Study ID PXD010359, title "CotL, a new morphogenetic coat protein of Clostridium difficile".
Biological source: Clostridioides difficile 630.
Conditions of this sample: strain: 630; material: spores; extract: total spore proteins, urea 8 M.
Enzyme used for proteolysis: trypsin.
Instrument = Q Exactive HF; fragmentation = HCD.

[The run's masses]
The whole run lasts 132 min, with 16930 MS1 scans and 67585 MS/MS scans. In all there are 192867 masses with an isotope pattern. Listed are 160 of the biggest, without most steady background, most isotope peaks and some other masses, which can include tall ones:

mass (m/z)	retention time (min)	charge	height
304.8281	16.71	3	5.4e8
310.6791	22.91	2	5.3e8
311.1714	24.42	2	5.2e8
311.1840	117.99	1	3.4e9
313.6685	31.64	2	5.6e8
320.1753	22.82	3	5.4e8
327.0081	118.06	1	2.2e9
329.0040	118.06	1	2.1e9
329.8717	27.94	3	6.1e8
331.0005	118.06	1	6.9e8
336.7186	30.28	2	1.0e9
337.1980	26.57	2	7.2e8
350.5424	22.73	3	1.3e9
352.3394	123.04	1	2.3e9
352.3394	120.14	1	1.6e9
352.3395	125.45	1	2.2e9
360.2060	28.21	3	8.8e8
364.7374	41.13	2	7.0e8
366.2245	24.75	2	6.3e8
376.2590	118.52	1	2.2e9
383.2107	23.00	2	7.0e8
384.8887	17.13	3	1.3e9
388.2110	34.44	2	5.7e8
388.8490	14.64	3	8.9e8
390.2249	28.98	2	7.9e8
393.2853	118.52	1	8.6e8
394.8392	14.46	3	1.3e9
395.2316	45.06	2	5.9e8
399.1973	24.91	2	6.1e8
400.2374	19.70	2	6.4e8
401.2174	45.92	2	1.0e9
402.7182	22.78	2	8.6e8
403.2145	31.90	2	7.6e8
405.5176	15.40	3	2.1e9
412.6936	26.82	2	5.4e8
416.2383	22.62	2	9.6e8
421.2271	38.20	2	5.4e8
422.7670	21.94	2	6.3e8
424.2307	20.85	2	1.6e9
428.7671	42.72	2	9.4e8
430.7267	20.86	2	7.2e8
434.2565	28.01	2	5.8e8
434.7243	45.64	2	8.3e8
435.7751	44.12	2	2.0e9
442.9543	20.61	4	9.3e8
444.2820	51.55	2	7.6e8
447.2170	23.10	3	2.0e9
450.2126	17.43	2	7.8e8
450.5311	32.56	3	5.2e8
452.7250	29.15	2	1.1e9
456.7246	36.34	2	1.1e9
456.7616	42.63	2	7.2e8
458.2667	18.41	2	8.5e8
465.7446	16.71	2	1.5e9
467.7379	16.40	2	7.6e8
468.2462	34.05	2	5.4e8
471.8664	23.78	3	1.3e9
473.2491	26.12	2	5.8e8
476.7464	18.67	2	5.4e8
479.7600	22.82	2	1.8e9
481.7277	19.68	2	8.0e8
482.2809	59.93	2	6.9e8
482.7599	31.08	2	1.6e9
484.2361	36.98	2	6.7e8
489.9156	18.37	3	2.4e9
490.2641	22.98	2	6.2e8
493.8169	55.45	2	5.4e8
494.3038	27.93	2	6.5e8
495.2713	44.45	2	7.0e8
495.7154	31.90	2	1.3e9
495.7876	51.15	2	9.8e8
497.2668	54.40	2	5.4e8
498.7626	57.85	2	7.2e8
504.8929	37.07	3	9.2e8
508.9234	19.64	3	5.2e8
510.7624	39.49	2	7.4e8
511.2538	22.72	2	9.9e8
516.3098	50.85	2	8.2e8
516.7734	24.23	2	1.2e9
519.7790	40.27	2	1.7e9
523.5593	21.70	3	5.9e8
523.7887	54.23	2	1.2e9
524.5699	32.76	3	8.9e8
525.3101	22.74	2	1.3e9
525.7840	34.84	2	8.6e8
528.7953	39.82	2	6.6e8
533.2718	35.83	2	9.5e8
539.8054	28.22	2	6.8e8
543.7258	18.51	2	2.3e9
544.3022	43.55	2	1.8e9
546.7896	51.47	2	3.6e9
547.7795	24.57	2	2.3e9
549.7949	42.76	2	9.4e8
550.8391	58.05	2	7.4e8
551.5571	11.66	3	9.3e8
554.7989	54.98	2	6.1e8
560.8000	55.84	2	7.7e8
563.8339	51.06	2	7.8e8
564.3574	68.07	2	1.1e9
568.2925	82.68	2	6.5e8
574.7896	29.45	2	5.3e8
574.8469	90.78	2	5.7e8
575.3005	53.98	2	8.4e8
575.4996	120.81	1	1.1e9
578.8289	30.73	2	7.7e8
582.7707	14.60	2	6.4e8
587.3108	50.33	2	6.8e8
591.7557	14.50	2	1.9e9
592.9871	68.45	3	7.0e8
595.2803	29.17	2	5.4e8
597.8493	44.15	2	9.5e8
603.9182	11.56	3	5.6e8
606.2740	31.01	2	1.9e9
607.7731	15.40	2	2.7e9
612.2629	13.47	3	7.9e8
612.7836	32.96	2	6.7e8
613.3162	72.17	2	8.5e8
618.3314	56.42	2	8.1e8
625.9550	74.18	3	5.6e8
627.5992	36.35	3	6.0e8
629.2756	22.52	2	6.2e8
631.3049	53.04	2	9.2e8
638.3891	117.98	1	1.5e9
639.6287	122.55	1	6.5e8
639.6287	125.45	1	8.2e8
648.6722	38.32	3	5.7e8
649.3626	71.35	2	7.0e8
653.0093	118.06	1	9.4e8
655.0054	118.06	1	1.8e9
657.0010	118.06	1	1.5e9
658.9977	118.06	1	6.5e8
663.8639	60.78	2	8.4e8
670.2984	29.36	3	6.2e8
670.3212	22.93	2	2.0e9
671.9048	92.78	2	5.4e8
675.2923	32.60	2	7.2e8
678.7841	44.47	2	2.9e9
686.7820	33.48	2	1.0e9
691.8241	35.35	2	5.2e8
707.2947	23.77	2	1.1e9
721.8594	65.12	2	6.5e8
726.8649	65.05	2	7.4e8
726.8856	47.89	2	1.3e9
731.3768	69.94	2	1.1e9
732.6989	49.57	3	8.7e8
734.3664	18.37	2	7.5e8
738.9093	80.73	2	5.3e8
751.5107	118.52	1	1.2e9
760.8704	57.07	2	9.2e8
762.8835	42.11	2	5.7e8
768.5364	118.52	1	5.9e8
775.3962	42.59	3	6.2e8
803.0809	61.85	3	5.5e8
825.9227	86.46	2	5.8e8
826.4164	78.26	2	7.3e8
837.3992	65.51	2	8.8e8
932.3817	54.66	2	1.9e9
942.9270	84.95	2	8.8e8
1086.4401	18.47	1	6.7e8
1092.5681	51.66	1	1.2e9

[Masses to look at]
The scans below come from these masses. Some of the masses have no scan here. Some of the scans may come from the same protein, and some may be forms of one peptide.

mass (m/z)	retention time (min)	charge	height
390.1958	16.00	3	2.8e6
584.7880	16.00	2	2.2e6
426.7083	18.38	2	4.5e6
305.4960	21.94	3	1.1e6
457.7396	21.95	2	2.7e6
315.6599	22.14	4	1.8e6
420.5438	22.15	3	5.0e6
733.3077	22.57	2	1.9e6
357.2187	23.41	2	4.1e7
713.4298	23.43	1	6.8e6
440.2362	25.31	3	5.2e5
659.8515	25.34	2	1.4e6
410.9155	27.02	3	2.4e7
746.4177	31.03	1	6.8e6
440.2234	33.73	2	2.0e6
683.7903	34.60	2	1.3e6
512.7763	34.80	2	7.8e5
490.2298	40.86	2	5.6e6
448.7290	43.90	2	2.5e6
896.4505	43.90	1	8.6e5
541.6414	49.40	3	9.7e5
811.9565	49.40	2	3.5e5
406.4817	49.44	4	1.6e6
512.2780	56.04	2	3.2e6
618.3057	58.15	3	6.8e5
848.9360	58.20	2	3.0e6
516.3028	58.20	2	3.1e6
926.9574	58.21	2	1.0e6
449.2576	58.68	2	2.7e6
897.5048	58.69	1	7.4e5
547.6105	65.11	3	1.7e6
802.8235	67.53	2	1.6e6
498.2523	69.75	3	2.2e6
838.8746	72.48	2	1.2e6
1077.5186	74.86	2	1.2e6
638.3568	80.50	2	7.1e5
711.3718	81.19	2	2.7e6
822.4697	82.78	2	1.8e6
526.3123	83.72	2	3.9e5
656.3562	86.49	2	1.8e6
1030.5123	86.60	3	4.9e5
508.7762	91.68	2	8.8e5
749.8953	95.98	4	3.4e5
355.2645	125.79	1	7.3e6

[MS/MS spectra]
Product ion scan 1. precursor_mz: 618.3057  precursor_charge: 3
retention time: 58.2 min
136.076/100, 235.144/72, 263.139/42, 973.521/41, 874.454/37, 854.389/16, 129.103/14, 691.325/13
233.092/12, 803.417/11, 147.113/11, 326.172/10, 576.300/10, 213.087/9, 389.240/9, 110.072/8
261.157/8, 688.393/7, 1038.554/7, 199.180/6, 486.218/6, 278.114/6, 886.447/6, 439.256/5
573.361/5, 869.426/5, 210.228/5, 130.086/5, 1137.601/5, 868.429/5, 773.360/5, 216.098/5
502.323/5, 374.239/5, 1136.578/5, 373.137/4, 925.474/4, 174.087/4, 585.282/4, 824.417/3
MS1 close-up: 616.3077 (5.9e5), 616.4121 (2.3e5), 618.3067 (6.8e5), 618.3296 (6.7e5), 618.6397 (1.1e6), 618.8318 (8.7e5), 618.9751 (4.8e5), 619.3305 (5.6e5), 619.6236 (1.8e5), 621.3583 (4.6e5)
Fragment annotation: imm. Y at 136.08, y7 at 854.39, y1-18 at 129.10, y6 at 691.33, y1 at 147.11, y5 at 576.30, imm. H at 110.07, y2 at 261.16, b8 at 886.45, b8-17 at 869.43, y1-17 at 130.09, b8-18 at 868.43, b7 at 773.36, y3 at 374.24, a2 at 174.09
Call: NSLYHGTLLYDSDLNK
Probability: 0.99
Other possibilities: none in contention
From: Lipoate-protein ligase (CD630_00460, Q18CC7)
Looks chimeric with: VYVADDALLEK [z=2] - b2 at 263.14, y3 at 389.24, y4 at 502.32, y5 at 573.36, y6 at 688.39, y7 at 803.42, y8 at 874.45, y9 at 973.52

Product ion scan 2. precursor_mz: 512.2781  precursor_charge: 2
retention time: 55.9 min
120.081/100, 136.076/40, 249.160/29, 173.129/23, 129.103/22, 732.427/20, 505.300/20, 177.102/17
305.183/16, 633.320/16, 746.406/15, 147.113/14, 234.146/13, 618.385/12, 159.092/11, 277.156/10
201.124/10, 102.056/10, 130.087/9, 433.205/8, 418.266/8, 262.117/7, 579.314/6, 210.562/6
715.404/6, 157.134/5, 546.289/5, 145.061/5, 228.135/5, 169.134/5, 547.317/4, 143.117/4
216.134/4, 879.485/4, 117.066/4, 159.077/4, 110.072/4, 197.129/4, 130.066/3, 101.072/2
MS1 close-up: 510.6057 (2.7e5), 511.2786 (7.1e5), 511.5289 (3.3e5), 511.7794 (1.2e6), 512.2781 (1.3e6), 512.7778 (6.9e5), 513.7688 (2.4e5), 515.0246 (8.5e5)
Fragment annotation: imm. F at 120.08, int. LS-28 at 173.13, y1-18 at 129.10, y7 at 732.43, y5 at 505.30, y3 at 305.18, y1 at 147.11, y2 at 234.15, y6 at 618.39, int. LS at 201.12, y1-17 at 130.09, y4 at 418.27, int. FN at 262.12, y7-17 at 715.40, b2 at 145.06, int. NL at 228.14, y2-18 at 216.13, a2 at 117.07, int. AS at 159.08
Call: SGFNLSIASK
Probability: 0.99
Other possibilities: none in contention
From: Transcriptional regulator, LysR family (CD630_26750, Q183A9)

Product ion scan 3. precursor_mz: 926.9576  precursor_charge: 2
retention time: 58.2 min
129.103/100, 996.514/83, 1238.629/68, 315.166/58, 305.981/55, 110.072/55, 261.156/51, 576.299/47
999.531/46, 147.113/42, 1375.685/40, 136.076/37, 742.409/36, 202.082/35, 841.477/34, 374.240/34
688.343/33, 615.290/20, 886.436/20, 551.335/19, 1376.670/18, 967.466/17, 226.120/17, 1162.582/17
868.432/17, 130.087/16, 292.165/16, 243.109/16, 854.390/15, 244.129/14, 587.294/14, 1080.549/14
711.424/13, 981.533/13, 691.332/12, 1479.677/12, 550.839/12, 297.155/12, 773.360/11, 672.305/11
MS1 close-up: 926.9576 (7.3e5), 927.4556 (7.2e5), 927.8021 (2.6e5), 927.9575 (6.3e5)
Same neutral mass as scan 1, in a different charge state and at about the same time. The peaks in common include that scan's b7, b8, y1, y2, y3, y5, y6 and y7.
Fragment annotation: y1-18 at 129.10, y11 at 1238.63, b3 at 315.17, imm. H at 110.07, y2 at 261.16, y5 at 576.30, b9 at 999.53, y1 at 147.11, y12 at 1375.69, imm. Y at 136.08, b2 at 202.08, y3 at 374.24, y12^2 at 688.34, b5 at 615.29, b8 at 886.44, y8 at 967.47, b10 at 1162.58, b8-18 at 868.43, y1-17 at 130.09, y7 at 854.39, y2-17 at 244.13, a5 at 587.29, y9 at 1080.55, y6 at 691.33, b13 at 1479.68, b3-18 at 297.16, b7 at 773.36, b6 at 672.31
Call: NSLYHGTLLYDSDLNK
Probability: 0.99
Other possibilities: none in contention
From: Lipoate-protein ligase (CD630_00460, Q18CC7)

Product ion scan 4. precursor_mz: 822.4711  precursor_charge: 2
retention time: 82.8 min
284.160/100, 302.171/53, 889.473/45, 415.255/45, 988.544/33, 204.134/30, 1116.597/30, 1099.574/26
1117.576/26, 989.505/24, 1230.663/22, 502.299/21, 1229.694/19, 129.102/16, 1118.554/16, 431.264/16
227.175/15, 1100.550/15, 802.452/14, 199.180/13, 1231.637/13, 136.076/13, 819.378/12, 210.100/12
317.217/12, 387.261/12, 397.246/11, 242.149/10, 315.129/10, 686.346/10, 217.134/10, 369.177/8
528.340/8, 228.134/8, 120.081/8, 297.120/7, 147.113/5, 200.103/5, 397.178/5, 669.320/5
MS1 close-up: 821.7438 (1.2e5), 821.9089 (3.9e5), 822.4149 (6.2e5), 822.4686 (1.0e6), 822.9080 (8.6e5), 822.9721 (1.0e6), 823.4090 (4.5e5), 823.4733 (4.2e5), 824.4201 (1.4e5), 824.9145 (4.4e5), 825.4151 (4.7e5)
Fragment annotation: b3-18 at 284.16, b3 at 302.17, y9 at 889.47, b4 at 415.26, y10 at 988.54, y2 at 204.13, y11 at 1116.60, y11-17 at 1099.57, y5 at 502.30, y12 at 1229.69, y1-18 at 129.10, y4 at 431.26, int. LL at 227.18, int. LL-28 at 199.18, y3 at 317.22, a4 at 387.26, b4-18 at 397.25, int. IQ at 242.15, b5 at 528.34, int. QV at 228.13, y1 at 147.11
Call: STLLIQVSSNVANLGK
Probability: 0.99
Other possibilities: none in contention
From: DNA repair protein RadA (radA, Q18CB3)

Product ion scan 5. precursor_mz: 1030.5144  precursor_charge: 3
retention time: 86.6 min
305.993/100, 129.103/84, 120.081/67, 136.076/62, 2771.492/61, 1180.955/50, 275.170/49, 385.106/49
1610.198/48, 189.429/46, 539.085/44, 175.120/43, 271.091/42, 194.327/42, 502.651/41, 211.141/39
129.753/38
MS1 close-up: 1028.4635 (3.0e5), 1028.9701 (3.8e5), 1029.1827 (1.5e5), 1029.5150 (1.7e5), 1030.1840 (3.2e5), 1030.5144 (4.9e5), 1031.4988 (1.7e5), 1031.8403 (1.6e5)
Fragment annotation: none
Call: unassigned

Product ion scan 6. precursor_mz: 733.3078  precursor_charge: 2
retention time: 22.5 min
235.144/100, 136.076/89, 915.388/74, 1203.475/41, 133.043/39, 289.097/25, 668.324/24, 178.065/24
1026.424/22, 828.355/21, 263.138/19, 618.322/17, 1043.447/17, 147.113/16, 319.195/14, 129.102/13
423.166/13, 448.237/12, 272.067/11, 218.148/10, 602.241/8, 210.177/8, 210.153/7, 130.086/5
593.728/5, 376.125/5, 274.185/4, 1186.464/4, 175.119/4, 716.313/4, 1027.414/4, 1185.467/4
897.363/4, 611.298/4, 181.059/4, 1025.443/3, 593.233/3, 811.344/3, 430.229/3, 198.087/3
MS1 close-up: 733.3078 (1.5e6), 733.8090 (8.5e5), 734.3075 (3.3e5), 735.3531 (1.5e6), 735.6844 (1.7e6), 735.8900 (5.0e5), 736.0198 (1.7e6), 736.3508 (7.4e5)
Fragment annotation: a2 at 235.14, imm. Y at 136.08, y8 at 915.39, y10 at 1203.48, imm. C(cam) at 133.04, int. C(+57.02)Q at 289.10, y6 at 668.32, y9-17 at 1026.42, y7 at 828.36, b2 at 263.14, y9 at 1043.45, y1 at 147.11, y3 at 319.20, y1-18 at 129.10, b3 at 423.17, y4 at 448.24, y2 at 218.15, y10^2 at 602.24, y1-17 at 130.09, y10-17^2 at 593.73, int. C(+57.02)QS at 376.13, y10-17 at 1186.46, y10-18 at 1185.47, y8-18 at 897.36, y5 at 611.30, y9-18 at 1025.44, y10-18^2 at 593.23, y4-18 at 430.23
Call: YVC(+57.02)QSC(+57.02)GYETAK
Probability: 0.99
Other possibilities: none in contention
From: DNA repair protein RadA (radA, Q18CB3)

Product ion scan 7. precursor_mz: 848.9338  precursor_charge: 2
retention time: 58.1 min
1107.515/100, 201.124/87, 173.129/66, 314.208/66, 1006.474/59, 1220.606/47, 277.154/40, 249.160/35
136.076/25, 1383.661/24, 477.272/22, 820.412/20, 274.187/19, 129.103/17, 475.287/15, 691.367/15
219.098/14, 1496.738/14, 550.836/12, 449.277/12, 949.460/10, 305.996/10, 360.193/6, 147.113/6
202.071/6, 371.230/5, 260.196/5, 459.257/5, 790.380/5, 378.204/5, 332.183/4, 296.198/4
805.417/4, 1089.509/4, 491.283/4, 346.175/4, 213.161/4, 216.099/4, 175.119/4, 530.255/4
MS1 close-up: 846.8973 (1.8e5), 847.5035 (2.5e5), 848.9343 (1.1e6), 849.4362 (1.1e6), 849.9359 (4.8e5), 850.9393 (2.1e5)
Fragment annotation: y10 at 1107.52, b2 at 201.12, a2 at 173.13, b3 at 314.21, y9 at 1006.47, y11 at 1220.61, int. LY at 277.15, int. LY-28 at 249.16, imm. Y at 136.08, y12 at 1383.66, b4 at 477.27, y7 at 820.41, y1-18 at 129.10, y4 at 475.29, y6 at 691.37, y13 at 1496.74, a4 at 449.28, y8 at 949.46, int. YIT-18 at 360.19, y1 at 147.11, y3-17 at 371.23, y2 at 260.20, b4-18 at 459.26, int. YIT at 378.20, b3-18 at 296.20, y10-18 at 1089.51, int. VL at 213.16, int. SQ at 216.10
Call: TVLYITGEESESQIK
Probability: 0.99
Other possibilities: none in contention
From: DNA repair protein RadA (radA, Q18CB3)

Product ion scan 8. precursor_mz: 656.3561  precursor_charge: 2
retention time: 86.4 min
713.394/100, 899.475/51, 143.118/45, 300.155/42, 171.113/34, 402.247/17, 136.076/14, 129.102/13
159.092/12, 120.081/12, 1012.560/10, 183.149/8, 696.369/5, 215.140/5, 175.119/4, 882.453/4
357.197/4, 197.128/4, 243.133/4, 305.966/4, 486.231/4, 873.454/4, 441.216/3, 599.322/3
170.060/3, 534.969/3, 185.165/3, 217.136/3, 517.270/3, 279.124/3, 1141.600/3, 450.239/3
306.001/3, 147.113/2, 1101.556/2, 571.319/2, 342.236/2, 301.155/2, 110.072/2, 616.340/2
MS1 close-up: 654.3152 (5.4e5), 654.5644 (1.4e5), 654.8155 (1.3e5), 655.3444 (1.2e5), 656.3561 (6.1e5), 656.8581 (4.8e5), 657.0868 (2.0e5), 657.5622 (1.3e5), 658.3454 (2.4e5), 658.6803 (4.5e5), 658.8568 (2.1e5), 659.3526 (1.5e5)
Fragment annotation: y6 at 713.39, y7 at 899.48, a2 at 143.12, b3 at 300.16, b2 at 171.11, y3 at 402.25, imm. W at 159.09, y8 at 1012.56, b6 at 696.37, int. IE-28 at 215.14, y1 at 175.12, y7-17 at 882.45, y6^2 at 357.20, int. PV at 197.13, int. IE at 243.13, b5 at 599.32, y4 at 517.27, y9 at 1141.60, y7^2 at 450.24, y5 at 616.34
Call: GIEIWPVDNLR
Probability: 0.99
Other possibilities: none in contention
From: DNA repair protein RadA (radA, Q18CB3)

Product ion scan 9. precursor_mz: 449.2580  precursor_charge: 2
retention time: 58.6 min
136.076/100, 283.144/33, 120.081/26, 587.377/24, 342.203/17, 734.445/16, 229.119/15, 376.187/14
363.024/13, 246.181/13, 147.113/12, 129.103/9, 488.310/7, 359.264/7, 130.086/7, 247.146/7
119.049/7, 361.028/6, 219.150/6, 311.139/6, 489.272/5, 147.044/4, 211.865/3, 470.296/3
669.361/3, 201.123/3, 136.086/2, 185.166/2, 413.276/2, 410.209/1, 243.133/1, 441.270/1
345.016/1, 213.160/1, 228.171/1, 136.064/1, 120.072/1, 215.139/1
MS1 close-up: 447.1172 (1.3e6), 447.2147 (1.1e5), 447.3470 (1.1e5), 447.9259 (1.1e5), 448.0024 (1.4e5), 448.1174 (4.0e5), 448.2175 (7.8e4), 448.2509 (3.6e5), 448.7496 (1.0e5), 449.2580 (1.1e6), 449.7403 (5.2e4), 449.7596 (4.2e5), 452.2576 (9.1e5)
Fragment annotation: imm. Y at 136.08, a2 at 283.14, imm. F at 120.08, y5 at 587.38, int. VEI at 342.20, y6 at 734.45, int. VE at 229.12, int. FVE at 376.19, y2 at 246.18, y1 at 147.11, y1-18 at 129.10, y4 at 488.31, y3 at 359.26, y1-17 at 130.09, int. FV at 247.15, int. FV-28 at 219.15, b2 at 311.14, int. FVEI at 489.27, y4-18 at 470.30, int. VE-28 at 201.12, int. IV-28 at 185.17, b3 at 410.21, int. EI at 243.13, int. VEIV at 441.27, int. IV at 213.16, y2-18 at 228.17, int. EI-28 at 215.14
Call: YFVEIVK
Probability: 0.99
Other possibilities: none in contention
From: Transcriptional regulator, LysR family (CD630_26750, Q183A9)

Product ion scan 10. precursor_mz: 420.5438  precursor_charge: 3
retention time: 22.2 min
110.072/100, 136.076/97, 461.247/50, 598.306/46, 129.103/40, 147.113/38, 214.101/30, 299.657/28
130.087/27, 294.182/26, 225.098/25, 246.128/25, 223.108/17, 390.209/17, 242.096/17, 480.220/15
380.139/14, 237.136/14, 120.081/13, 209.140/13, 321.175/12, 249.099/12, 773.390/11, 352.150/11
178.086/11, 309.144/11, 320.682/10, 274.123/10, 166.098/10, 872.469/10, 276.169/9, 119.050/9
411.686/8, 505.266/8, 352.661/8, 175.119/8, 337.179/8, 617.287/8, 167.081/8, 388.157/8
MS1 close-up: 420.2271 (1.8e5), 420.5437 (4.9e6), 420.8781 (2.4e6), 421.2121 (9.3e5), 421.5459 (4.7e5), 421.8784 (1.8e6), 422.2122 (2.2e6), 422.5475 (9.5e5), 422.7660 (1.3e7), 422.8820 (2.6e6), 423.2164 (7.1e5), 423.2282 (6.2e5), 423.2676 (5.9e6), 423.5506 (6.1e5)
Fragment annotation: imm. H at 110.07, imm. Y at 136.08, y1-18 at 129.10, y1 at 147.11, y1-17 at 130.09, y2 at 294.18, int. SH at 225.10, a2 at 223.11, int. HVDQ at 480.22, int. HV at 237.14, imm. F at 120.08, int. HV-28 at 209.14, y5-17^2 at 321.18, y6 at 773.39, y7 at 872.47, y2-18 at 276.17, y8^2 at 505.27, y8^3 at 337.18, b3 at 388.16
Call: YSHVDQHVFK
Probability: 0.99
Other possibilities: none in contention
From: Transcriptional regulator, LysR family (CD630_26750, Q183A9)

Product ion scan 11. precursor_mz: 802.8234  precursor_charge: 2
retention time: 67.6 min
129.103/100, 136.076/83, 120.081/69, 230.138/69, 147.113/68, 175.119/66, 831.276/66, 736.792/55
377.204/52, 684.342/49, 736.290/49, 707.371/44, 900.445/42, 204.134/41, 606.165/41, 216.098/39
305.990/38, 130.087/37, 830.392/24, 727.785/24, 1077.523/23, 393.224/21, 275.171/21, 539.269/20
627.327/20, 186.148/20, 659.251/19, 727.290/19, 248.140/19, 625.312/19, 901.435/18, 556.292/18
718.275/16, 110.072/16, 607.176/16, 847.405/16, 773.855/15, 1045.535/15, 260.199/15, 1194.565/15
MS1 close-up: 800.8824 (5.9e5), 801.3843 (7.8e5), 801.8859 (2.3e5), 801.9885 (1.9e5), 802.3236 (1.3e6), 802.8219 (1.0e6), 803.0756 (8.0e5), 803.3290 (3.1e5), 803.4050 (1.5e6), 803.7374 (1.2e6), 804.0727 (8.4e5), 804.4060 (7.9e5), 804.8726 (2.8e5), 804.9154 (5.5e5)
Fragment annotation: none
Call: unknown

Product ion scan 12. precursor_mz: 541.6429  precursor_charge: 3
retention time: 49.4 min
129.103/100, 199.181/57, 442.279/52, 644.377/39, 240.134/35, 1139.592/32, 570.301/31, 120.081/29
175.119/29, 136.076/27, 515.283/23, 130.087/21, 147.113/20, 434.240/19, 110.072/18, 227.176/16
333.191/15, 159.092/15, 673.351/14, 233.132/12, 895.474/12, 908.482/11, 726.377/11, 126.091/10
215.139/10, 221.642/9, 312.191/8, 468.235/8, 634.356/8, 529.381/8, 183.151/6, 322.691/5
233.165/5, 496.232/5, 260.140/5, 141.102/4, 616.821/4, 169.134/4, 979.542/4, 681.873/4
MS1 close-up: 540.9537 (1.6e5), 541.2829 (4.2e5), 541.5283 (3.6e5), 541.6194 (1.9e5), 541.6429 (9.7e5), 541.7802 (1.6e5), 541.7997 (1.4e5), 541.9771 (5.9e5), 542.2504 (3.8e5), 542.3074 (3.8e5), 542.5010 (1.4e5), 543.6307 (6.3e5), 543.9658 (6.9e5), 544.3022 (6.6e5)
Fragment annotation: y1-18 at 129.10, a2 at 199.18, y5 at 644.38, y9 at 1139.59, y9^2 at 570.30, imm. F at 120.08, y1-17 at 130.09, y1 at 147.11, y3 at 434.24, imm. H at 110.07, b2 at 227.18, y2 at 333.19, imm. W at 159.09, y7 at 895.47, int. IT at 215.14, int. PIT at 312.19, y10^2 at 634.36, y5^2 at 322.69, int. PFNH at 496.23, b8 at 979.54
Call: IIEKPFNHPITWK
Probability: 0.90
Other possibilities: none in contention
From: Transcriptional regulator, LysR family (CD630_26750, Q183A9)

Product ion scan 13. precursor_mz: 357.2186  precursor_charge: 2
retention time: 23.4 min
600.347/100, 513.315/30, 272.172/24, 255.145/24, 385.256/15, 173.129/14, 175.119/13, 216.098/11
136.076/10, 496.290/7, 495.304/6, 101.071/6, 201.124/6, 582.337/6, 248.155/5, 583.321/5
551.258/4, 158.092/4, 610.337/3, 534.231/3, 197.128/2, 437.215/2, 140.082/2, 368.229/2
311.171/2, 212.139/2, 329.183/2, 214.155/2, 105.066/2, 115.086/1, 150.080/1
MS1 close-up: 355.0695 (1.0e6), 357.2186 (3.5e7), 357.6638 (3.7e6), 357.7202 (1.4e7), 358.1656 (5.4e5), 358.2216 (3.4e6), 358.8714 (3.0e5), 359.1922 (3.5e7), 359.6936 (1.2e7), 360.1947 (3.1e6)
Fragment annotation: y2 at 272.17, y2-17 at 255.15, y3 at 385.26, y1 at 175.12, a2 at 101.07, y1-17 at 158.09, y3-17 at 368.23, b4-18 at 311.17, b4 at 329.18, a3 at 214.16
Call: AGISLPR
Probability: 0.90
Other possibilities: none in contention
From: Cell wall hydrolase Tn916-like,CTn1-Orf17 (CD630_03720, Q18DB2)

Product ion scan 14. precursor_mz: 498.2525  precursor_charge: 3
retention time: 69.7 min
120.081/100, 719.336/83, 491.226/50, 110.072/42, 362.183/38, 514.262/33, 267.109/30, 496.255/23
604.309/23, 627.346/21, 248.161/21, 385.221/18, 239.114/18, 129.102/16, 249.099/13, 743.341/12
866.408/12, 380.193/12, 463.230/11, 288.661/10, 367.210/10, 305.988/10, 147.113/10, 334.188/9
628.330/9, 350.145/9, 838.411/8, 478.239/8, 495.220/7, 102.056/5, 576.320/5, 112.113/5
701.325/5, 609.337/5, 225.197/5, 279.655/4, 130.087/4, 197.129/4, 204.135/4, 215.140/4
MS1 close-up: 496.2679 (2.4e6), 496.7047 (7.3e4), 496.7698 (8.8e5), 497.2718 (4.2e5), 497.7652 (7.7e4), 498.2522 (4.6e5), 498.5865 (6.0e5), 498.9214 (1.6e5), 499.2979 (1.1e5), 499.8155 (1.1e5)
Fragment annotation: imm. F at 120.08, b6 at 719.34, b4 at 491.23, imm. H at 110.07, b3 at 362.18, y4 at 514.26, int. HE at 267.11, y4-18 at 496.26, b5 at 604.31, y5 at 627.35, y2 at 248.16, y3 at 385.22, int. HT at 239.11, y1-18 at 129.10, int. HE-18 at 249.10, b7 at 866.41, int. LHE at 380.19, a4 at 463.23, y3-18 at 367.21, y1 at 147.11, a3 at 334.19, a7 at 838.41, int. HEID at 495.22, imm. E at 102.06, b6-18 at 701.33, y5-18 at 609.34, y1-17 at 130.09, a2 at 197.13
Call: (-17.03)-QLHEIDFLEHTK
Probability: 0.99
Other possibilities: none in contention
From: Lipoate-protein ligase (CD630_00460, Q18CC7)

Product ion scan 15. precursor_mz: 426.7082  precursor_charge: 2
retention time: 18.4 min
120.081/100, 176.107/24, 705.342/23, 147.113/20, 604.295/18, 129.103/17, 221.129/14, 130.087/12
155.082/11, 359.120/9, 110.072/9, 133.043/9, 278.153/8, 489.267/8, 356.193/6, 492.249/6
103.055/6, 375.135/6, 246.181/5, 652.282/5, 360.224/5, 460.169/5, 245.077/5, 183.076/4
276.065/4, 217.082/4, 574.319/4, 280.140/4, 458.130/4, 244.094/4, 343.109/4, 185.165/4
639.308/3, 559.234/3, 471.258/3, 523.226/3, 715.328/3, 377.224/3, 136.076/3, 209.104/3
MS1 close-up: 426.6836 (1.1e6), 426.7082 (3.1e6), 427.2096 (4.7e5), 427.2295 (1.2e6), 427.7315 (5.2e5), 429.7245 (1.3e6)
Fragment annotation: imm. F at 120.08, y6 at 705.34, y1 at 147.11, y5 at 604.30, y1-18 at 129.10, a2 at 221.13, y1-17 at 130.09, int. DEN at 359.12, y4 at 489.27, y2 at 246.18, y3 at 360.22, int. TDEN at 460.17, int. DE at 245.08, int. TD at 217.08, int. EN at 244.09, y4-18 at 471.26
Call: FTDENVK
Probability: 0.99
Other possibilities: none in contention
From: Transcriptional regulator, LysR family (CD630_26750, Q183A9)

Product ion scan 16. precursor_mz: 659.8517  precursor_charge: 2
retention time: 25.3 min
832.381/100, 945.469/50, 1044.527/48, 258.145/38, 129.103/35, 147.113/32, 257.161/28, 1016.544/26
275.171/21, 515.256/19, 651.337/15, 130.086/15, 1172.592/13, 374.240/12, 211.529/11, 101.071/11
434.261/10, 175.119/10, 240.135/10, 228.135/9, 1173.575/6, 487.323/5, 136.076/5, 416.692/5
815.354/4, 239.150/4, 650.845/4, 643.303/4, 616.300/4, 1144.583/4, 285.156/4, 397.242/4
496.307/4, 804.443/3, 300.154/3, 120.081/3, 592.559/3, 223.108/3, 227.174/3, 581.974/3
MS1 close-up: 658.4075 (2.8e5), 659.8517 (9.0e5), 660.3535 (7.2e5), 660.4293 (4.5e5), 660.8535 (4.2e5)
Fragment annotation: b8 at 832.38, b9 at 945.47, b10 at 1044.53, y2-17 at 258.15, y1-18 at 129.10, y1 at 147.11, y2-18 at 257.16, y2 at 275.17, b5 at 515.26, parent-17^2 at 651.34, y1-17 at 130.09, b11 at 1172.59, y3 at 374.24, imm. Q at 101.07, int. VQ at 228.14, y4 at 487.32, b8^2 at 416.69, b8-17 at 815.35, parent-18^2 at 650.85, b6 at 616.30, y11-18 at 1144.58, y7 at 804.44
Call: RSVGDTTDIVQK
Probability: 0.99
Other possibilities: none in contention
From: Histidine--tRNA ligase (hisS, Q183H5)

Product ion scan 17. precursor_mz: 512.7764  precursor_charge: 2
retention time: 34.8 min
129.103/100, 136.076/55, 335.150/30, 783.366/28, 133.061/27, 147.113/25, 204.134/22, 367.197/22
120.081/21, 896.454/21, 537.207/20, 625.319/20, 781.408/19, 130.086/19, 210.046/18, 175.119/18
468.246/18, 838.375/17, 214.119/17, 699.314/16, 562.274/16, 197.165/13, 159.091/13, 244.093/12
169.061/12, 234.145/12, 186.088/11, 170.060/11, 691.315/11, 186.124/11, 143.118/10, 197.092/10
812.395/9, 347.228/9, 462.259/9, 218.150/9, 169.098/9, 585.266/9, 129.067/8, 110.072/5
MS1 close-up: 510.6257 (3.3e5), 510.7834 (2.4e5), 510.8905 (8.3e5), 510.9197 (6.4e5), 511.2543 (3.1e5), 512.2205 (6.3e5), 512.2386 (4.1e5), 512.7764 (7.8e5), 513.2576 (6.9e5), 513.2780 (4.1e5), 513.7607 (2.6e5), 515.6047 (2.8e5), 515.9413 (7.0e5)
Fragment annotation: y1-18 at 129.10, imm. Y at 136.08, y6 at 783.37, y1 at 147.11, y2 at 204.13, y3 at 367.20, y7 at 896.45, y1-17 at 130.09, y4 at 468.25, imm. W at 159.09, y2-18 at 186.12
Call: KIEWTYGK
Probability: 0.99
Other possibilities: none in contention
From: Lipoate-protein ligase (CD630_00460, Q18CC7)

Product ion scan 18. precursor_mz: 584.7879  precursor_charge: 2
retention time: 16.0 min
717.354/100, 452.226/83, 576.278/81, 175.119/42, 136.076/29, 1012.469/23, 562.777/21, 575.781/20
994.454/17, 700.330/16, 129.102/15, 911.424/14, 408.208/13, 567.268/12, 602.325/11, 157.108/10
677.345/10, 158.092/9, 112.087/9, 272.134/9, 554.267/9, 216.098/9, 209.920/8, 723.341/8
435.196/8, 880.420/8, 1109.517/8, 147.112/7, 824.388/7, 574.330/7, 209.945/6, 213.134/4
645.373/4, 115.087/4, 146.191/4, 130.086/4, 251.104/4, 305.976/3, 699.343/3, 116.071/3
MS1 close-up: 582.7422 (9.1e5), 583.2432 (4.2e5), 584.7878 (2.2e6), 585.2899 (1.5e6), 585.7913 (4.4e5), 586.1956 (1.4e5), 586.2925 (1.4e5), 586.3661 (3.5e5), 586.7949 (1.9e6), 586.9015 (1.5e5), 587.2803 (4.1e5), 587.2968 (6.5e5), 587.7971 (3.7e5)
Fragment annotation: b7 at 717.35, y3 at 452.23, parent-17^2 at 576.28, y1 at 175.12, imm. Y at 136.08, y9 at 1012.47, parent-18^2 at 575.78, b9 at 994.45, b7-17 at 700.33, y8 at 911.42, b6 at 602.33, y1-18 at 157.11, y1-17 at 158.09, imm. R-17 at 112.09, y2-17 at 272.13, y6 at 723.34, y3-17 at 435.20, b8 at 880.42, y7 at 824.39, a6 at 574.33, b7-18 at 699.34
Call: RTSTGVDYNR
Probability: 0.99
Other possibilities: none in contention
From: DNA repair protein RadA (radA, Q18CB3)

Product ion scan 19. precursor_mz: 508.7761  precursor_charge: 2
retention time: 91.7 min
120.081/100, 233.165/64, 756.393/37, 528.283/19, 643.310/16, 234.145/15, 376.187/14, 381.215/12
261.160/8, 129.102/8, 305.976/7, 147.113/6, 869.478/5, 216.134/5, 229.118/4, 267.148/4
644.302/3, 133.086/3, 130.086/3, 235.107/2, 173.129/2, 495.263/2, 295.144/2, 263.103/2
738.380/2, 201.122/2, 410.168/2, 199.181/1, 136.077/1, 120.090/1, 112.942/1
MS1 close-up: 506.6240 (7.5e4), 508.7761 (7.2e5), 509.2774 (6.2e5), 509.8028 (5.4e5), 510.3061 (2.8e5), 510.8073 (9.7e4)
Fragment annotation: imm. F at 120.08, a2 at 233.17, y6 at 756.39, y4 at 528.28, y5 at 643.31, y2 at 234.15, int. IDF at 376.19, y3 at 381.22, b2 at 261.16, y1-18 at 129.10, y1 at 147.11, y7 at 869.48, y2-18 at 216.13, int. ID at 229.12, int. FF-28 at 267.15, y1-17 at 130.09, int. FS at 235.11, int. FF at 295.14, int. DF at 263.10, y6-18 at 738.38, int. ID-28 at 201.12
Call: FIIDFFSK
Probability: 0.99
Other possibilities: none in contention
From: Transcriptional regulator, LysR family (CD630_26750, Q183A9)

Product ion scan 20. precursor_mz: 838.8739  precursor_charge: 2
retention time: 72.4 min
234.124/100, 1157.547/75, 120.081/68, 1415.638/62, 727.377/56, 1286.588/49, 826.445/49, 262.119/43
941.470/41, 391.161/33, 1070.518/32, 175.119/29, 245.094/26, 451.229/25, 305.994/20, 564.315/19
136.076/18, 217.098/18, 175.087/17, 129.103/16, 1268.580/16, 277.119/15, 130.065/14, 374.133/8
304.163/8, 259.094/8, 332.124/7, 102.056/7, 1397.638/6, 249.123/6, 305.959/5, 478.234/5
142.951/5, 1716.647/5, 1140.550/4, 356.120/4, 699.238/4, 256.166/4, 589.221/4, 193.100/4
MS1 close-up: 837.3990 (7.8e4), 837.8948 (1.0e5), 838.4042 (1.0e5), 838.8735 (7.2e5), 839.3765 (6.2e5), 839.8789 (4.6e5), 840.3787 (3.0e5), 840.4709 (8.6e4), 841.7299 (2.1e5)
Fragment annotation: a2 at 234.12, y9 at 1157.55, imm. F at 120.08, y11 at 1415.64, y5 at 727.38, y10 at 1286.59, y6 at 826.45, b2 at 262.12, y7 at 941.47, b3 at 391.16, y8 at 1070.52, y1 at 175.12, b2-17 at 245.09, y3 at 451.23, y4 at 564.32, imm. Y at 136.08, y10-18 at 1268.58, int. FE at 277.12, b3-17 at 374.13, y2 at 304.16, int. EE at 259.09, imm. E at 102.06, int. FE-28 at 249.12, b5-18 at 589.22
Call: NFEESEDVYLFER
Probability: 0.99
Other possibilities: none in contention
From: Transcriptional regulator, LysR family (CD630_26750, Q183A9)

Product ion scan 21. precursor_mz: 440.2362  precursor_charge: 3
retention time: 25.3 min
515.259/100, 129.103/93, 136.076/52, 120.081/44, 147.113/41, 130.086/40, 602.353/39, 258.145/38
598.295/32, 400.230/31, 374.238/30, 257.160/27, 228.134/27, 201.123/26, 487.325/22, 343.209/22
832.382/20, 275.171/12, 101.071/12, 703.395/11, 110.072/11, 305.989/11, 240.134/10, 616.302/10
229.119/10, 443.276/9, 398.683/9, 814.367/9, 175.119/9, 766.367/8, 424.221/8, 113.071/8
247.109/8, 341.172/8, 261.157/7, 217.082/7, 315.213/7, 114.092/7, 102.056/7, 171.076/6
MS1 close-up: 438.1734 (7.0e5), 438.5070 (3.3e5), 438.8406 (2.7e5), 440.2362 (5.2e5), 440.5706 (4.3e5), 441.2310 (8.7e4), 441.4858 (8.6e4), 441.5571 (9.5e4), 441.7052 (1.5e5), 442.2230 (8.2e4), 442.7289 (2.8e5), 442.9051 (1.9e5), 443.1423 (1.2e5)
The same neutral mass as scan 16, in a different charge state and at about the same time. Shared peaks include scan 16's b5, b6, b8, y1, y2, y3 and y4.
Fragment annotation: b5 at 515.26, y1-18 at 129.10, y1 at 147.11, y1-17 at 130.09, y5 at 602.35, y2-17 at 258.15, b6-18 at 598.30, b4 at 400.23, y3 at 374.24, y2-18 at 257.16, int. VQ at 228.13, int. DI-28 at 201.12, y4 at 487.33, b3 at 343.21, b8 at 832.38, y2 at 275.17, imm. Q at 101.07, y6 at 703.40, b6 at 616.30, int. DI at 229.12, b8-18 at 814.37, int. DT at 217.08, a3 at 315.21
Call: RSVGDTTDIVQK
Probability: 0.99
Other possibilities: none in contention
From: Histidine--tRNA ligase (hisS, Q183H5)

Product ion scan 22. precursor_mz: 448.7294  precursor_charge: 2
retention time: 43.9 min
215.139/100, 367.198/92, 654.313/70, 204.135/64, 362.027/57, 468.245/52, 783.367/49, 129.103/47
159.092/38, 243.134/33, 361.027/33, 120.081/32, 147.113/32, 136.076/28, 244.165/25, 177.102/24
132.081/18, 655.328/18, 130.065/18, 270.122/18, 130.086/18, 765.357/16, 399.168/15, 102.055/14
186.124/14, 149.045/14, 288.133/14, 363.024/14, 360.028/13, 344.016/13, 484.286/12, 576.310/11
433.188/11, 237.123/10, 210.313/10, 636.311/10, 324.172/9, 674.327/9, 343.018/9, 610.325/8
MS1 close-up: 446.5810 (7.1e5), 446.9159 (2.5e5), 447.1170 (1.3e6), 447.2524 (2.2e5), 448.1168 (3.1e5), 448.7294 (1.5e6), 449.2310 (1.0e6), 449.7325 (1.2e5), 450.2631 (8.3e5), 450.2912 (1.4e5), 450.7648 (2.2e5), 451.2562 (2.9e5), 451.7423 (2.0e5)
Relative to scan 17, this peptide measures about 128.09 Da lighter. The peaks in common include scan 17's y1, y2, y3, y4 and y6.
Fragment annotation: a2 at 215.14, y3 at 367.20, y2 at 204.14, y4 at 468.25, y6 at 783.37, y1-18 at 129.10, imm. W at 159.09, b2 at 243.13, y1 at 147.11, imm. Y at 136.08, int. WT-18 at 270.12, y1-17 at 130.09, y6-18 at 765.36, imm. E at 102.06, y2-18 at 186.12, int. WT at 288.13, y5-18 at 636.31
Call: IEWTYGK
Probability: 0.99
Other possibilities: none in contention
From: Lipoate-protein ligase (CD630_00460, Q18CC7)

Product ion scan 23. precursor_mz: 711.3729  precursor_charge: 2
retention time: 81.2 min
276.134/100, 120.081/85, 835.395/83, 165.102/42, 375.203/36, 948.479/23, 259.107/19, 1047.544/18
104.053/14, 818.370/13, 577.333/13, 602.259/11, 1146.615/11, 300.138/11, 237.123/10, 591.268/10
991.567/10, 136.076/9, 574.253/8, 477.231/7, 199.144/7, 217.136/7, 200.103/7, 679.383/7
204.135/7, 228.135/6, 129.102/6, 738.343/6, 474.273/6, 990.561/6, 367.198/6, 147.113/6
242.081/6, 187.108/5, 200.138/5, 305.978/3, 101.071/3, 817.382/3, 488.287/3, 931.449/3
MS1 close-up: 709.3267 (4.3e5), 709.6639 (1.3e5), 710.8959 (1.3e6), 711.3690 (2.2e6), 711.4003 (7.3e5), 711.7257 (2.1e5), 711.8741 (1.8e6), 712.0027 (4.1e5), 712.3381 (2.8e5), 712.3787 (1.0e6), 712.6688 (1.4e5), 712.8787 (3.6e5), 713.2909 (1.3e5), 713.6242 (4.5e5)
Fragment annotation: b2 at 276.13, imm. F at 120.08, y7 at 835.40, b3 at 375.20, y8 at 948.48, b2-17 at 259.11, y9 at 1047.54, y7-17 at 818.37, int. PFNNE at 602.26, y10 at 1146.62, y5 at 591.27, y5-17 at 574.25, y4 at 477.23, int. VV at 199.14, int. QV at 228.14, y1-18 at 129.10, y6 at 738.34, b4 at 474.27, y1 at 147.11, int. QV-28 at 200.14, imm. Q at 101.07, y7-18 at 817.38, y8-17 at 931.45
Call: FQVVLPFNNESK
Probability: 0.99
Other possibilities: none in contention
From: Lipoate-protein ligase (CD630_00460, Q18CC7)

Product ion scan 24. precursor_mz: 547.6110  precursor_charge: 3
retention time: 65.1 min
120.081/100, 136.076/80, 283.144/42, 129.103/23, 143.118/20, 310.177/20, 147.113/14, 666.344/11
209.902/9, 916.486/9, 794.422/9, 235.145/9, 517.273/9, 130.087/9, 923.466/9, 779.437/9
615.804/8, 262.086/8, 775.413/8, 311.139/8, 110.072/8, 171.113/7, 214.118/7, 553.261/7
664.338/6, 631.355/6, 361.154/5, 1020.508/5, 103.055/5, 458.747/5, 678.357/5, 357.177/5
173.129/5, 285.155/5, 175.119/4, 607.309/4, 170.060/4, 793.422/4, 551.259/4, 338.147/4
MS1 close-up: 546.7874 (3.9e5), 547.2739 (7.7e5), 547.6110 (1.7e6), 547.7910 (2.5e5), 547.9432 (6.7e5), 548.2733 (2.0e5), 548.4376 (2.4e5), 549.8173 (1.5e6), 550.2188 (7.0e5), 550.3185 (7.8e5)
Fragment annotation: imm. F at 120.08, imm. Y at 136.08, a2 at 283.14, y1-18 at 129.10, y2 at 310.18, y1 at 147.11, y5 at 666.34, y7 at 916.49, y1-17 at 130.09, y10^2 at 615.80, b2 at 311.14, imm. H at 110.07, int. VN at 214.12, y4 at 553.26, y7^2 at 458.75, int. INE at 357.18, int. VNA at 285.16, int. AEH at 338.15
Call: FYVNAEHIINEYK via the M+1 peak
Probability: 0.99
Other possibilities: none in contention
From: Transcriptional regulator, LysR family (CD630_26750, Q183A9)

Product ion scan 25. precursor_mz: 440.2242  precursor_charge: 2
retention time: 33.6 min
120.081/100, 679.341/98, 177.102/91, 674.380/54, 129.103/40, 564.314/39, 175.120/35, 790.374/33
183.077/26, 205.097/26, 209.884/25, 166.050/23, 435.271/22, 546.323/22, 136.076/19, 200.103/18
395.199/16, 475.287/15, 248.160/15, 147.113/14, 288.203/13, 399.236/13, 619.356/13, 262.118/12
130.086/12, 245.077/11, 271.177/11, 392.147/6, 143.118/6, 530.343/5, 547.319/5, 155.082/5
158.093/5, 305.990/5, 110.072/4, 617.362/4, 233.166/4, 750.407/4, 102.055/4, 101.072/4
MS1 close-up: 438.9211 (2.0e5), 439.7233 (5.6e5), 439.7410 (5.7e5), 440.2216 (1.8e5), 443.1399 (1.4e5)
Fragment annotation: none
Call: none found
Some peaks fit a peptide that may have been co-isolated: GFGAAGGLTK [z=2] - y1 at 147.11, b2 at 205.10, y2 at 248.16, b3 at 262.12, y5 at 475.29, y6 at 546.32, y7 at 617.36, y8 at 674.38

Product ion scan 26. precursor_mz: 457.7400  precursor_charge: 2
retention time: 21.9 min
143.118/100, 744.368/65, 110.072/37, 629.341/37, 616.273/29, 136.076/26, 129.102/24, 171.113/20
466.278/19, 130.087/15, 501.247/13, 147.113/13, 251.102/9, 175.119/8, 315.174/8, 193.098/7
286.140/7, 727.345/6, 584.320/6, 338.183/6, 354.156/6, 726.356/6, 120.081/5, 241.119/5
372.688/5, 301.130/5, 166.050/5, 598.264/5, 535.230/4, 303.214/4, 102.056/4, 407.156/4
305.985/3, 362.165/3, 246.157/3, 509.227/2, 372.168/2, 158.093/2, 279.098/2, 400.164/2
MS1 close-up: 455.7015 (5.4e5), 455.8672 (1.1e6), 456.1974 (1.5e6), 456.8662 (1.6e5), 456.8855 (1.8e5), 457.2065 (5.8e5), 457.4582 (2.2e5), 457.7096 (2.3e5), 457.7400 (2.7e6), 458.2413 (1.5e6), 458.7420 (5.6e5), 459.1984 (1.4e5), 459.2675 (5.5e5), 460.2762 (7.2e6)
Fragment annotation: a2 at 143.12, y5 at 744.37, y4 at 629.34, imm. Y at 136.08, y1-18 at 129.10, b2 at 171.11, y3 at 466.28, y1-17 at 130.09, y1 at 147.11, int. DY-28 at 251.10, y4^2 at 315.17, b3 at 286.14, y5-17 at 727.35, y5-18 at 726.36, y5^2 at 372.69, int. DYYR at 598.26, y2 at 303.21, int. DY at 279.10
Call: GLDYYRK
Probability: 0.99
Other possibilities: none in contention
From: Histidine--tRNA ligase (hisS, Q183H5)

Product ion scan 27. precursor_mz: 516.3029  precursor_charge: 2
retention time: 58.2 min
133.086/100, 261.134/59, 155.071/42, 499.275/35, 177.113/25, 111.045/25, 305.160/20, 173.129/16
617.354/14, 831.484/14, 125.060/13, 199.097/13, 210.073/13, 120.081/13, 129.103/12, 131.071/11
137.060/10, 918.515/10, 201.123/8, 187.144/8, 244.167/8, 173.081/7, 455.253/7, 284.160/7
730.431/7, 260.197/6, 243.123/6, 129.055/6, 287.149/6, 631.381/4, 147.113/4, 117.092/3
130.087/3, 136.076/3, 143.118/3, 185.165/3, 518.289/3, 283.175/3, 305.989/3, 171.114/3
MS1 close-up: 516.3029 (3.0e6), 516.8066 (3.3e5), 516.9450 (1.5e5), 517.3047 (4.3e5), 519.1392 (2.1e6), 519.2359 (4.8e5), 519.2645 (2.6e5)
Fragment annotation: a2 at 173.13, y5 at 617.35, y7 at 831.48, y1-18 at 129.10, y8 at 918.52, b2 at 201.12, b3-18 at 284.16, y6 at 730.43, y2 at 260.20, y1 at 147.11, y1-17 at 130.09
Call: LSTLVEELK
Probability: 0.99
Other possibilities: none in contention
From: Histidine--tRNA ligase (hisS, Q183H5)

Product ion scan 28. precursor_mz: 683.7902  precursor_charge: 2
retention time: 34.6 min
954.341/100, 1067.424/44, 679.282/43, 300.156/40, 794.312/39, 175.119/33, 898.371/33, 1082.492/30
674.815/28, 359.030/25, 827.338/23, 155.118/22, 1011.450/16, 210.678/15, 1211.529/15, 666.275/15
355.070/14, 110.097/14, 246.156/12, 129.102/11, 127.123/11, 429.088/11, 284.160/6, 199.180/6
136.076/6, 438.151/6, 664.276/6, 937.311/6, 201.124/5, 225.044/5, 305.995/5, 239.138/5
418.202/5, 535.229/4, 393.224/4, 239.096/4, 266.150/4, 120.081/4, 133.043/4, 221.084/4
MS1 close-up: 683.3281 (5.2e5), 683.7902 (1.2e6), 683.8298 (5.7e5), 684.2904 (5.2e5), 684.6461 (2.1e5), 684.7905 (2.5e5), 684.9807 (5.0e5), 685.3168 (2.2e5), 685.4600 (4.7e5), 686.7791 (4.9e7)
Fragment annotation: y7 at 954.34, y8 at 1067.42, y5 at 679.28, b3 at 300.16, y6 at 794.31, y1 at 175.12, y7-17 at 937.31, y3 at 418.20, imm. C(cam) at 133.04
Call: ADILC(+57.02)DTC(+57.02)NER
Probability: 0.99
Other possibilities: none in contention
From: Histidine--tRNA ligase (hisS, Q183H5)

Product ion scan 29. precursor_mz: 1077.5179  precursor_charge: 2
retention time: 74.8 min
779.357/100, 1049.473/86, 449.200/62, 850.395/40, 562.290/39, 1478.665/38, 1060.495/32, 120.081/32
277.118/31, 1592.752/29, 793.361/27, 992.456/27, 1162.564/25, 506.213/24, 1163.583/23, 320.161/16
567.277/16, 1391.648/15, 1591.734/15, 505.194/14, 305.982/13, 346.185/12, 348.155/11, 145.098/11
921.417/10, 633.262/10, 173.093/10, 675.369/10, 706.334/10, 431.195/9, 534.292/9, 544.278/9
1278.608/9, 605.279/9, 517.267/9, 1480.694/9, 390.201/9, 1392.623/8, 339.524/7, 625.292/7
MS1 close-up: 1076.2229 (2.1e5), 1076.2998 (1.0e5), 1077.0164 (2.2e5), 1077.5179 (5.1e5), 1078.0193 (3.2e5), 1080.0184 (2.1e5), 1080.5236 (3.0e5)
Fragment annotation: y11 at 1049.47, b4 at 449.20, b5 at 562.29, y15 at 1478.67, imm. F at 120.08, int. FE at 277.12, y8 at 793.36, y10 at 992.46, y12 at 1162.56, y5 at 506.21, b3 at 320.16, y14 at 1391.65, y16 at 1591.73, y4 at 346.19, int. AFE at 348.16, a2 at 145.10, y9 at 921.42, b2 at 173.09, b6 at 675.37, y7 at 706.33, b4-18 at 431.20, a5 at 534.29, b5-18 at 544.28, y6 at 605.28, int. FEI at 390.20
Call: TAFEIISNDIGAQSTVC(+57.02)GGGR via the M+1 peak
Probability: 0.99
Other possibilities: none in contention
From: Histidine--tRNA ligase (hisS, Q183H5)

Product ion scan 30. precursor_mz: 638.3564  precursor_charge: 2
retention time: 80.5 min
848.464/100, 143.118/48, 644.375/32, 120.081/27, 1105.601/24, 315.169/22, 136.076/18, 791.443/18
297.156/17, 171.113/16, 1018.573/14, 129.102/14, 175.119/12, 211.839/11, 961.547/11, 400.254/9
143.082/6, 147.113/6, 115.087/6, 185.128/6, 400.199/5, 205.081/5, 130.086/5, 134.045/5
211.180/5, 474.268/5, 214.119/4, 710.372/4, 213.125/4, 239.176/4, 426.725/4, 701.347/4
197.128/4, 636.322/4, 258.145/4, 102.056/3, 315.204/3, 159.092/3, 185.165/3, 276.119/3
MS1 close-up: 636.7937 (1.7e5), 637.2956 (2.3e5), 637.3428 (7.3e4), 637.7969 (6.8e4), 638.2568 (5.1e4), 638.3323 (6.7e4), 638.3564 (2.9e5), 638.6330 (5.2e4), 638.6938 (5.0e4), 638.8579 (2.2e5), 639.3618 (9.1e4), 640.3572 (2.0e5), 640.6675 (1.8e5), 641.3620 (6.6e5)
Fragment annotation: y8 at 848.46, a2 at 143.12, y6 at 644.38, imm. F at 120.08, y11 at 1105.60, b4 at 315.17, y7 at 791.44, b4-18 at 297.16, b2 at 171.11, y10 at 1018.57, y1 at 175.12, y9 at 961.55, y4 at 474.27, b3 at 258.15, imm. E at 102.06
Call: GISGIGFGLGIER
Probability: 0.99
Other possibilities: none in contention
From: Histidine--tRNA ligase (hisS, Q183H5)

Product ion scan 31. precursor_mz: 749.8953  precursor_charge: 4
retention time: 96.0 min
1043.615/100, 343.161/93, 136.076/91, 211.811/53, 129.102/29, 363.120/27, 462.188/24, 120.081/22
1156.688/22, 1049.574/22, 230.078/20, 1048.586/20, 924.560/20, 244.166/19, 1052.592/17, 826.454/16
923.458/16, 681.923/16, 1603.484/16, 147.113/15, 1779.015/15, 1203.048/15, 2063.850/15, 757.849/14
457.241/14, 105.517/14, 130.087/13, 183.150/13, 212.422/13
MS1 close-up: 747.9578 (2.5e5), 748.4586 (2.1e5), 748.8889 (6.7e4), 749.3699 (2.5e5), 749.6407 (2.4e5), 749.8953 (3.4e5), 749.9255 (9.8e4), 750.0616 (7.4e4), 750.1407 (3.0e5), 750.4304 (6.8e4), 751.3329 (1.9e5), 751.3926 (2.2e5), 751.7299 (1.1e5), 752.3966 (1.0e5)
Fragment annotation: none
Call: not identified

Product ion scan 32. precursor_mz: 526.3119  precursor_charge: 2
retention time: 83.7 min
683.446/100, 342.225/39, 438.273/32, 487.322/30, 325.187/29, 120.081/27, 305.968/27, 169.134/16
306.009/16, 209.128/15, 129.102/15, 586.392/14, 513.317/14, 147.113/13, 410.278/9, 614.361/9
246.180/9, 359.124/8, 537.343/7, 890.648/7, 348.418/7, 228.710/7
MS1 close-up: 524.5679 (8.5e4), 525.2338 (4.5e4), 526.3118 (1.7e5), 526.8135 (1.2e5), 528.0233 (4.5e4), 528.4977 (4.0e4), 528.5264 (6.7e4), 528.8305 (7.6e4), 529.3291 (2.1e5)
Fragment annotation: none
Call: unknown

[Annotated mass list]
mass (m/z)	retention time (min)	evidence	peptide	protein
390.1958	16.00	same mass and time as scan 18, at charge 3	RTSTGVDYNR	radA
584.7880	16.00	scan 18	RTSTGVDYNR	radA
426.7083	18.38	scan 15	FTDENVK	Transcriptional regulator, LysR family (Q183A9)
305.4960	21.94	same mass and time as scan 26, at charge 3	GLDYYRK	hisS
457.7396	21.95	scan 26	GLDYYRK	hisS
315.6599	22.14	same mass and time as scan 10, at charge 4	YSHVDQHVFK	Transcriptional regulator, LysR family (Q183A9)
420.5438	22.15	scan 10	YSHVDQHVFK	Transcriptional regulator, LysR family (Q183A9)
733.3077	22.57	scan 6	YVC(+57.02)QSC(+57.02)GYETAK	radA
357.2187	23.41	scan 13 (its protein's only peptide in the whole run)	AGISLPR	Cell wall hydrolase Tn916-like,CTn1-Orf17 (Q18DB2) (rests on one peptide)
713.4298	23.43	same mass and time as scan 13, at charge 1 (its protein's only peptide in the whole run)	AGISLPR	Cell wall hydrolase Tn916-like,CTn1-Orf17 (Q18DB2) (rests on one peptide)
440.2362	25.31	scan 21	RSVGDTTDIVQK	hisS
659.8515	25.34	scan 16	RSVGDTTDIVQK	hisS
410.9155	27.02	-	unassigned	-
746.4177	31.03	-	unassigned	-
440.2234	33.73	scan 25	unassigned	-
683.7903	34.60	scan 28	ADILC(+57.02)DTC(+57.02)NER	hisS
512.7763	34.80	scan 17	KIEWTYGK	Lipoate-protein ligase (Q18CC7)
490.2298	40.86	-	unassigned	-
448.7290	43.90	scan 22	IEWTYGK	Lipoate-protein ligase (Q18CC7)
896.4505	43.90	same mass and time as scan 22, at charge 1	IEWTYGK	Lipoate-protein ligase (Q18CC7)
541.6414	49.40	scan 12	IIEKPFNHPITWK	Transcriptional regulator, LysR family (Q183A9)
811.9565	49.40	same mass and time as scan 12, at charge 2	IIEKPFNHPITWK	Transcriptional regulator, LysR family (Q183A9)
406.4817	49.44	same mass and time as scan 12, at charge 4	IIEKPFNHPITWK	Transcriptional regulator, LysR family (Q183A9)
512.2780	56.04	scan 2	SGFNLSIASK	Transcriptional regulator, LysR family (Q183A9)
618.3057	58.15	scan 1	NSLYHGTLLYDSDLNK	Lipoate-protein ligase (Q18CC7)
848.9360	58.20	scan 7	TVLYITGEESESQIK	radA
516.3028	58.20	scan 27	LSTLVEELK	hisS
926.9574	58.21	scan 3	NSLYHGTLLYDSDLNK	Lipoate-protein ligase (Q18CC7)
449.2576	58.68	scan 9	YFVEIVK	Transcriptional regulator, LysR family (Q183A9)
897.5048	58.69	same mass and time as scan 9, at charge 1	YFVEIVK	Transcriptional regulator, LysR family (Q183A9)
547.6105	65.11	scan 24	FYVNAEHIINEYK via the M+1 peak	Transcriptional regulator, LysR family (Q183A9)
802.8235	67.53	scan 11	unassigned	-
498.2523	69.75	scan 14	(-17.03)-QLHEIDFLEHTK	Lipoate-protein ligase (Q18CC7)
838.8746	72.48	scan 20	NFEESEDVYLFER	Transcriptional regulator, LysR family (Q183A9)
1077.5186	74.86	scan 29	TAFEIISNDIGAQSTVC(+57.02)GGGR via the M+1 peak	hisS
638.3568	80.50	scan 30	GISGIGFGLGIER	hisS
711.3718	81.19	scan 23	FQVVLPFNNESK	Lipoate-protein ligase (Q18CC7)
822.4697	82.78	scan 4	STLLIQVSSNVANLGK	radA
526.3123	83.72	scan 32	unassigned	-
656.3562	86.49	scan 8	GIEIWPVDNLR	radA
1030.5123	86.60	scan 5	unassigned	-
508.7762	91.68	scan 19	FIIDFFSK	Transcriptional regulator, LysR family (Q183A9)
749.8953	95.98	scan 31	unassigned	-
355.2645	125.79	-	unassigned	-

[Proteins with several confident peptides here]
- Scans 1, 3, 14, 17, 22 and 23: 5 peptides of Lipoate-protein ligase (CD630_00460, Q18CC7). These scans cover residues 92-103, 142-157, 232-239 and 243-254 of its 310 residues.
- Scans 2, 9, 10, 12, 15, 19, 20 and 24: 8 peptides of Transcriptional regulator, LysR family (CD630_26750, Q183A9). These scans cover residues 8-24, 39-51, 66-78, 212-218, 257-269 and 280-297 of its 300 residues.
- Scans 4, 6, 7, 8 and 18: 5 peptides of DNA repair protein RadA (radA, Q18CB3). These scans cover residues 8-19, 102-132, 322-331 and 436-446 of its 457 residues.
- Scans 16, 21, 26, 27, 28, 29 and 30: 6 peptides of Histidine--tRNA ligase (hisS, Q183H5). These scans cover residues 52-63, 187-197, 258-285, 298-310 and 409-417 of its 420 residues.